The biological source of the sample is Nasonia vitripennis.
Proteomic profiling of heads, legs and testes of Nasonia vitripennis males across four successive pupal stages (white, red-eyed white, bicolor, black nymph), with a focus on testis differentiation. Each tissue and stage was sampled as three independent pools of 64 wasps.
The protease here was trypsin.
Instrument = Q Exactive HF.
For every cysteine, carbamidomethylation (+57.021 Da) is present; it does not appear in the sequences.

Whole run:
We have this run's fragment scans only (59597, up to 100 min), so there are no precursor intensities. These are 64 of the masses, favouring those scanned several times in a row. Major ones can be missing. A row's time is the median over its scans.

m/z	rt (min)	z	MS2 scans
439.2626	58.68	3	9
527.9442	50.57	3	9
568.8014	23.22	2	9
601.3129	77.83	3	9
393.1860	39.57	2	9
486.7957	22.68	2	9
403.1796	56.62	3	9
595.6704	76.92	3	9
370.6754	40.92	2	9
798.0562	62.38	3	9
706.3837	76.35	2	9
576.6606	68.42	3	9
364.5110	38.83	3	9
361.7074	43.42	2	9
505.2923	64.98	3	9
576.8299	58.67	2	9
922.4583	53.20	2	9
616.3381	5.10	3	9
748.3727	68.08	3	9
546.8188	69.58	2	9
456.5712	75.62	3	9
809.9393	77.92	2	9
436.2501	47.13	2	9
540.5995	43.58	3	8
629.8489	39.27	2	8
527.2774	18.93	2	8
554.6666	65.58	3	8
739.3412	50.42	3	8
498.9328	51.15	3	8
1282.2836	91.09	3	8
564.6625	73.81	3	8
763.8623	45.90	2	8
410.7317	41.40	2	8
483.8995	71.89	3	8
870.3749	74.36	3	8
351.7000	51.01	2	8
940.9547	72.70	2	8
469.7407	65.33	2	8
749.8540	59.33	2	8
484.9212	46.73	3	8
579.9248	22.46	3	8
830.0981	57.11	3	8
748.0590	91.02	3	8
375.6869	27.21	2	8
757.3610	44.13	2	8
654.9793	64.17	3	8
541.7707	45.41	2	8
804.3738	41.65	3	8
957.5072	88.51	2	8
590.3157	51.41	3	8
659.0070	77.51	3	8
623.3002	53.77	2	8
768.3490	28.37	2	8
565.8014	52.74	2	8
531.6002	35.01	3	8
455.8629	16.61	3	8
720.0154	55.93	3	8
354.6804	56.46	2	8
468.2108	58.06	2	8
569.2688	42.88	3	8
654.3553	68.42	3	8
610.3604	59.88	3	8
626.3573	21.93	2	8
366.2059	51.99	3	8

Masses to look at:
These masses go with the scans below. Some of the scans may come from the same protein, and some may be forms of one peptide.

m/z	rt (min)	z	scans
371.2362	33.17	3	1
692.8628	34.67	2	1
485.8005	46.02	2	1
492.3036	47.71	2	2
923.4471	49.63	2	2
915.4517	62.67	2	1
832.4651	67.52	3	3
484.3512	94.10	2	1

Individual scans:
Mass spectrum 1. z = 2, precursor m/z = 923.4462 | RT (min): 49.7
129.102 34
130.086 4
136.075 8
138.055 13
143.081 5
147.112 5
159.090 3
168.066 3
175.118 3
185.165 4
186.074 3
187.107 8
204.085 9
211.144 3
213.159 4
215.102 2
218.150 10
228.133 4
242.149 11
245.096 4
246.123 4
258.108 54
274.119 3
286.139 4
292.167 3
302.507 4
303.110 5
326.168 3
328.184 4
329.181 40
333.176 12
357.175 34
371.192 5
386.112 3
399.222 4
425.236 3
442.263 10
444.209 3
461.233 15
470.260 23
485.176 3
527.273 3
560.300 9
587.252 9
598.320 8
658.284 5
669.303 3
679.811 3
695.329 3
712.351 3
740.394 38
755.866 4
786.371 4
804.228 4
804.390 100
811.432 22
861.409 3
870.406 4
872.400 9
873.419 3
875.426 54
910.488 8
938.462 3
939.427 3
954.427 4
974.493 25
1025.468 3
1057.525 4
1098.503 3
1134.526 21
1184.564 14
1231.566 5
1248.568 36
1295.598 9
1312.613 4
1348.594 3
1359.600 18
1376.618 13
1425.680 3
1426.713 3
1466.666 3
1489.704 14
Best candidate: AADVLQNCVAPM[Oxidation]VQDAK [near certain]
Annotation:
147.112: y1
218.150: y2
333.176: y3
461.233: y4
560.300: y5
804.390: y7
875.426: y8
974.493: y9
1134.526: y10
1248.568: y11
1376.618: y12
1489.704: y13
143.081: b2
258.108: b3
357.175: b4
470.260: b5
598.320: b6
129.102: y1-18
130.086: y1-17
444.209: y4-17
740.394: y7-64
811.432: y8-64
1184.564: y11-64
1359.600: y12-17
679.811: y12-18^2
695.329: b7-17
954.427: b9-17
1025.468: b10-17
329.181: a4
442.263: a5
185.165: int VL-28
187.107: int DV-28
213.159: int VL
215.102: int DV
228.133: int VQ
242.149: int LQ
245.096: int PM[Oxidation]
286.139: int ADV
328.184: int DVL
399.222: int ADVL
587.252: int PM[Oxidation]VQD
658.284: int PM[Oxidation]VQDA

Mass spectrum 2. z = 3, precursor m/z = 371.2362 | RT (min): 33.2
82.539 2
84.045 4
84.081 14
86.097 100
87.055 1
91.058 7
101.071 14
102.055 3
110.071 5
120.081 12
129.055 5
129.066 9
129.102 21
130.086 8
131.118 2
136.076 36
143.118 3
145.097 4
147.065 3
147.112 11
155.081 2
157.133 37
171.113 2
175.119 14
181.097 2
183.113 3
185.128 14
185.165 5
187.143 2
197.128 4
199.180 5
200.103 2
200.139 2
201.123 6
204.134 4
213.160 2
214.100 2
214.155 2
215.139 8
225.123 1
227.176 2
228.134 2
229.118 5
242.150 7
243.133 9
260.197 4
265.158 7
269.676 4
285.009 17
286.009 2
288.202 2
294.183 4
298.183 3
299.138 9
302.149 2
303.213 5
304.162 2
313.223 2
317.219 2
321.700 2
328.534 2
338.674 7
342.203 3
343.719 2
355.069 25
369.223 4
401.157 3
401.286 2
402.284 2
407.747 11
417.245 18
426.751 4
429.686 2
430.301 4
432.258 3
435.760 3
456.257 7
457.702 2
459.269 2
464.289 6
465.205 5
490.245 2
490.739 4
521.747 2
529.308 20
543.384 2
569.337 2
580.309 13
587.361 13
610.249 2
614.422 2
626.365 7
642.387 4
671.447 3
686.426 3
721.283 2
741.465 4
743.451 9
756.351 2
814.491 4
Best candidate: ALLAGVGQVRK [near certain]
Annotation:
147.112: y1
303.213: y2
402.284: y3
587.361: y5
294.183: y5^2
686.426: y6
343.719: y6^2
743.451: y7
814.491: y8
407.747: y8^2
464.289: y9^2
185.128: b2
129.102: y1-18
130.086: y1-17
157.133: a2
228.134: int AGV
242.150: int LAG
84.045: imm(Q-17)
84.081: imm(K-17)
86.097: imm(L/I)
101.071: imm(Q)
Probably mixed in: LGISPPR, charge 2, m/z 370.23; its peaks: b2 171.113, y1 175.119, y3 369.223, y4 456.257, y5 569.337, y6 626.365

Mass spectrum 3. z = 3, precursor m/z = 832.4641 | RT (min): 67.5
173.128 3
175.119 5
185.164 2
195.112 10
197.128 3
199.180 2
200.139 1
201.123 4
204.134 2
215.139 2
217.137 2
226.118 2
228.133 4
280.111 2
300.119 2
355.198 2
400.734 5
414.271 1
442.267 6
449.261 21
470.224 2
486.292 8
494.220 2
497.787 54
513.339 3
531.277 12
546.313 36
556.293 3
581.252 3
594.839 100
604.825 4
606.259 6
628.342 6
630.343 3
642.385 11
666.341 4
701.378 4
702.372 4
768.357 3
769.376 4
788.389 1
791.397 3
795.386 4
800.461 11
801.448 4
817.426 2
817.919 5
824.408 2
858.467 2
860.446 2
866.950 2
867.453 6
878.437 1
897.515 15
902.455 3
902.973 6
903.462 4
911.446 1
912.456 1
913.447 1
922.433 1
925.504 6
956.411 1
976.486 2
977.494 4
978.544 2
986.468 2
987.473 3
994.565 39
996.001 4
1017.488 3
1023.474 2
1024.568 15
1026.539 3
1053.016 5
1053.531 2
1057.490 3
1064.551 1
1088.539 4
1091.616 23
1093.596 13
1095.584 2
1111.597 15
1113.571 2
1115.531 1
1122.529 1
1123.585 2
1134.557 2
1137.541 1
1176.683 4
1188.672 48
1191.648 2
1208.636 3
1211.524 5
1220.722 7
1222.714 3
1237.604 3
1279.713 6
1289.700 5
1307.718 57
Best candidate: KAITVEPEGVSPVPPPPPSLSQLR [near certain]
Annotation:
175.119: y1
800.461: y7
400.734: y7^2
897.515: y8
449.261: y8^2
994.565: y9
497.787: y9^2
1091.616: y10
546.313: y10^2
1188.672: y11
594.839: y11^2
200.139: b2
414.271: b4
513.339: b5
642.385: b6
925.504: b9
1024.568: b10
1111.597: b11
604.825: b12^2
1307.718: b13
1093.596: b11-18
1289.700: b13-18
1095.584: b22-18^2
173.128: int TV-28
195.112: int PP
197.128: int PV
201.123: int TV
215.139: int IT
442.267: int LSQL
470.224: int PEGVS

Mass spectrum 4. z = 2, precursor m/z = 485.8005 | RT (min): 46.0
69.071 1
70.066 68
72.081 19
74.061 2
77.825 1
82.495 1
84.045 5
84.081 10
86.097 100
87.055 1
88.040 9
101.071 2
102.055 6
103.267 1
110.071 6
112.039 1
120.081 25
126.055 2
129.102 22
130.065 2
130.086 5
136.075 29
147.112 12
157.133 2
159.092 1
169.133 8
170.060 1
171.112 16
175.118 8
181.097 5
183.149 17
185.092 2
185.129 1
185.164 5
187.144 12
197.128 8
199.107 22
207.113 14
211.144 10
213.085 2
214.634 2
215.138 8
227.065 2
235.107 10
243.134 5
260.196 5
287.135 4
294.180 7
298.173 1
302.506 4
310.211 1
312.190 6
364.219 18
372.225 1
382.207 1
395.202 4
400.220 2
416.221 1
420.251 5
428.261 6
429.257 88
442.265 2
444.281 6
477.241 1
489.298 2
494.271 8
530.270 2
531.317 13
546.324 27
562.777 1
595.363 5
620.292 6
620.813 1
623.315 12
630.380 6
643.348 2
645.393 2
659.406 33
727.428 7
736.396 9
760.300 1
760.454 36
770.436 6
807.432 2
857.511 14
Best candidate: IPTIGTQLK [near certain]
Annotation:
147.112: y1
260.196: y2
489.298: y4
546.324: y5
659.406: y6
760.454: y7
857.511: y8
429.257: y8^2
211.144: b2
312.190: b3
129.102: y1-18
130.086: y1-17
420.251: y8-18^2
294.180: b3-18
183.149: a2
171.112: int IG
181.097: int PT-18
187.144: int TI-28
197.128: int TI-18
199.107: int PT
215.138: int TI
287.135: int GTQ
400.220: int IGTQ
70.066: imm(P)
74.061: imm(T)
84.045: imm(Q-17)
84.081: imm(K-17)
86.097: imm(L/I)
101.071: imm(Q)

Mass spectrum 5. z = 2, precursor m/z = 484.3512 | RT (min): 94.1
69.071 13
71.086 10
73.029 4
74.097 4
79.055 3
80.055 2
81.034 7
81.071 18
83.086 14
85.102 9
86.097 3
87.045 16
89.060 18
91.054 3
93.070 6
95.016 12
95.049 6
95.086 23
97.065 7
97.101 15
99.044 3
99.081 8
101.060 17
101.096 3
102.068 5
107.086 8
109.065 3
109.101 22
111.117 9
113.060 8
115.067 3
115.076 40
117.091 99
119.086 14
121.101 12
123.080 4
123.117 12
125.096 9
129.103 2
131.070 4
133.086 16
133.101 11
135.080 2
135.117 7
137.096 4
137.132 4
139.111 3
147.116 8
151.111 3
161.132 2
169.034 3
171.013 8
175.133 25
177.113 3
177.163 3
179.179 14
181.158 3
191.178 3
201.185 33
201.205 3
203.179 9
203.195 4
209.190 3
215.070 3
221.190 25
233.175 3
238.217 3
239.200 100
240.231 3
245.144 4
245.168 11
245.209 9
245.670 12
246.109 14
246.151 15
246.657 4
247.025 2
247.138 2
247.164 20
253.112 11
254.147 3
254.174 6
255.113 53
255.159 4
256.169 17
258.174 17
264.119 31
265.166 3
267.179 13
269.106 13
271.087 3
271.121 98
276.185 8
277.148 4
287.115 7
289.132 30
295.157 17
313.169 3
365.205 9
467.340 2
Best candidate: unidentified

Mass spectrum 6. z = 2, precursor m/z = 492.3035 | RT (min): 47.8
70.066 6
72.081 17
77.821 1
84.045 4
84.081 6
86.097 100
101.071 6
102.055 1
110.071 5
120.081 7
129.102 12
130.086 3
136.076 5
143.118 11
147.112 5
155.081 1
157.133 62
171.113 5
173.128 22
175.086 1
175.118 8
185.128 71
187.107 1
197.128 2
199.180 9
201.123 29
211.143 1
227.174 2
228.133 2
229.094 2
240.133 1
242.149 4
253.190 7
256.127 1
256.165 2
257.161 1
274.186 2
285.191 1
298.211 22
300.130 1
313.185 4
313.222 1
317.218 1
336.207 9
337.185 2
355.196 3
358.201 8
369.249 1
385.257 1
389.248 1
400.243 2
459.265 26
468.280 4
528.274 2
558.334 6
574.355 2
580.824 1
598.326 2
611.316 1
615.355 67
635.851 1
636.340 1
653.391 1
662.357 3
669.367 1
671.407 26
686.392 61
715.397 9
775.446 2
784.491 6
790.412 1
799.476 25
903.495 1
Relative to scan 2, the neutral mass is about 128.09 Da lighter. The peaks in common include that scan's b2. Shifted by that mass: scan 2's y2 to 175.118 (y1 here), y3 to 274.186 (y2 here), y5 to 459.265 (y4 here), y6 to 558.334 (y5 here), y7 to 615.355 (y6 here).
Best candidate: ALLAGVGQVR [near certain]
Annotation:
175.118: y1
274.186: y2
459.265: y4
558.334: y5
615.355: y6
686.392: y7
799.476: y8
400.243: y8^2
185.128: b2
298.211: b3
369.249: b4
257.161: y2-17
598.326: y6-17
669.367: y7-17
157.133: a2
199.180: int LL-28
227.174: int LL
228.133: int QV
242.149: int LAG
72.081: imm(V)
84.045: imm(Q-17)
86.097: imm(L/I)
101.071: imm(Q)
Probably mixed in: TVIPGTVIGK, charge 2, m/z 492.81; its peaks: y1 147.112, b2 201.123, y3 317.218, b5 468.280, y6 574.355, y7 671.407, y8 784.491

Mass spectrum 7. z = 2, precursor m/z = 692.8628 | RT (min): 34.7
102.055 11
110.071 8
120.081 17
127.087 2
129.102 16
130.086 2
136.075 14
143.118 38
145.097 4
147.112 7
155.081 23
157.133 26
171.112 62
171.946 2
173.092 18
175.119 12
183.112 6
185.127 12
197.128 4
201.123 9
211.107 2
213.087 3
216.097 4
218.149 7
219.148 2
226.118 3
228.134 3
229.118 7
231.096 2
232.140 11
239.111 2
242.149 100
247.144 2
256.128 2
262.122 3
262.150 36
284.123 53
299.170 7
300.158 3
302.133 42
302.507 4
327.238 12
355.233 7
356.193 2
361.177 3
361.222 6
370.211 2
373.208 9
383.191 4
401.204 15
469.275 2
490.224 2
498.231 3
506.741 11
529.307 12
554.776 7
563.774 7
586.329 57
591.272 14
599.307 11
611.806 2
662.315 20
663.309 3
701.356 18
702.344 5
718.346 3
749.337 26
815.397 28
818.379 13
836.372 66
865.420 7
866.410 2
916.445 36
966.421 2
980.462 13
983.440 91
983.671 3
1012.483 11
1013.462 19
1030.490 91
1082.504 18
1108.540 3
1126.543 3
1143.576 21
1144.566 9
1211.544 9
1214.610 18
Best candidate: AVAINTNDGPAVSR [near certain]
Annotation:
175.119: y1
262.150: y2
361.222: y3
529.307: y5
586.329: y6
701.356: y7
815.397: y8
916.445: y9
1030.490: y10
1143.576: y11
1214.610: y12
171.112: b2
242.149: b3
355.233: b4
469.275: b5
1012.483: y10-18
1013.462: y10-17
506.741: y10-18^2
1126.543: y11-17
563.774: y11-17^2
143.118: a2
327.238: a4
127.087: int GP-28
155.081: int GP
157.133: int AI-28
185.127: int AI
216.097: int NT
226.118: int GPA
228.134: int IN
299.170: int AIN
Probably mixed in: ATEVFSSATEEGR, charge 2, m/z 692.32; its peaks: b2 173.092, y2 232.140, b3 302.133, b4 401.204, y4 490.224, y5 591.272, y7 749.337, y8 836.372, y9 983.440, y10 1082.504, y11 1211.544

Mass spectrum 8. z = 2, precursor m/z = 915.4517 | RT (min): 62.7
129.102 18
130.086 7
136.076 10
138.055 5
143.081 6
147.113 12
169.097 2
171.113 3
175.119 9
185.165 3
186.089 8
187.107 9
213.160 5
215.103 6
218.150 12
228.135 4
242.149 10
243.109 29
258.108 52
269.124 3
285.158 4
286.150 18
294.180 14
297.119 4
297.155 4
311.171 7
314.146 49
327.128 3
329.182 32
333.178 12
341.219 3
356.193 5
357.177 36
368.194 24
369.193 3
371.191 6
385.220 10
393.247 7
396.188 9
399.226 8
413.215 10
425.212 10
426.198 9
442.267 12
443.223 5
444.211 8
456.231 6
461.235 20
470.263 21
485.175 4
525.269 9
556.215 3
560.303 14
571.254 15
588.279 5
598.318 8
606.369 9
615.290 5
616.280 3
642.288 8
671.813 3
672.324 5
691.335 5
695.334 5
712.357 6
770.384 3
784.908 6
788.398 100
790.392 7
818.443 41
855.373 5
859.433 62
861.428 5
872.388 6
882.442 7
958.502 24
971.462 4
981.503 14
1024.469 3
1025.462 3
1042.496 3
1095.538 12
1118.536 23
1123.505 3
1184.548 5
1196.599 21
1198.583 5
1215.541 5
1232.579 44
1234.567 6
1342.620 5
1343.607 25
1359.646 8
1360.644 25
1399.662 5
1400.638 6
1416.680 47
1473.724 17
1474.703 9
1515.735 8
Against scan 1, the neutral mass is about 15.99 Da lighter. Shared peaks include scan 1's b4, b5, b6, y1, y2, y3, y4 and y5. Moved by the same mass: scan 1's y7 to 788.398, y8 to 859.433, y9 to 958.502, y10 to 1118.536, y11 to 1232.579.
Best candidate: AADVLQNCVAPMVQDAK [near certain]
Annotation:
147.113: y1
218.150: y2
333.178: y3
461.235: y4
560.303: y5
788.398: y7
859.433: y8
958.502: y9
1118.536: y10
1232.579: y11
1360.644: y12
1473.724: y13
143.081: b2
258.108: b3
357.177: b4
470.263: b5
598.318: b6
712.357: b7
872.388: b8
971.462: b9
1042.496: b10
129.102: y1-18
130.086: y1-17
443.223: y4-18
444.211: y4-17
770.384: y7-18
1215.541: y11-17
1342.620: y12-18
1343.607: y12-17
671.813: y12-18^2
695.334: b7-17
855.373: b8-17
1025.462: b10-17
329.182: a4
442.267: a5
169.097: int AP
171.113: int VA
185.165: int VL-28
187.107: int DV-28
213.160: int VL
215.103: int DV
228.135: int VQ
242.149: int LQ
341.219: int VLQ
356.193: int LQN
399.226: int ADVL
456.231: int PMVQ
571.254: int PMVQD
642.288: int PMVQDA
Probably mixed in: GANAVGYTNYPDNVVFK, charge 2, m/z 914.95; its peaks: b3 243.109, y2 294.180, b4 314.146, y3 393.247, b5 413.215, y7 818.443, y8 981.503, y10 1196.599, y12 1416.680

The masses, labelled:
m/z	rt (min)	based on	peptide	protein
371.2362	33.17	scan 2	ALLAGVGQVRK	Vinculin (A0A7M7QK95)
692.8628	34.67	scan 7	AVAINTNDGPAVSR	Vinculin (A0A7M7QK95)
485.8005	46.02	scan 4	IPTIGTQLK	Vinculin (A0A7M7QK95)
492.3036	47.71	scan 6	ALLAGVGQVR	Vinculin (A0A7M7QK95)
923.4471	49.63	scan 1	AADVLQNCVAPM[Oxidation]VQDAK	Vinculin (A0A7M7QK95)
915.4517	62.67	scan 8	AADVLQNCVAPMVQDAK	Vinculin (A0A7M7QK95)
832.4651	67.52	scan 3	KAITVEPEGVSPVPPPPPSLSQLR	Vinculin (A0A7M7QK95)
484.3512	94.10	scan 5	unassigned	-

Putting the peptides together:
- Scans 1, 2, 3, 4, 6, 7 and 8: 6 peptides of Vinculin (A0A7M7QK95). These scans cover residues 707-737, 744-777 and 938-946 of its 1027 residues.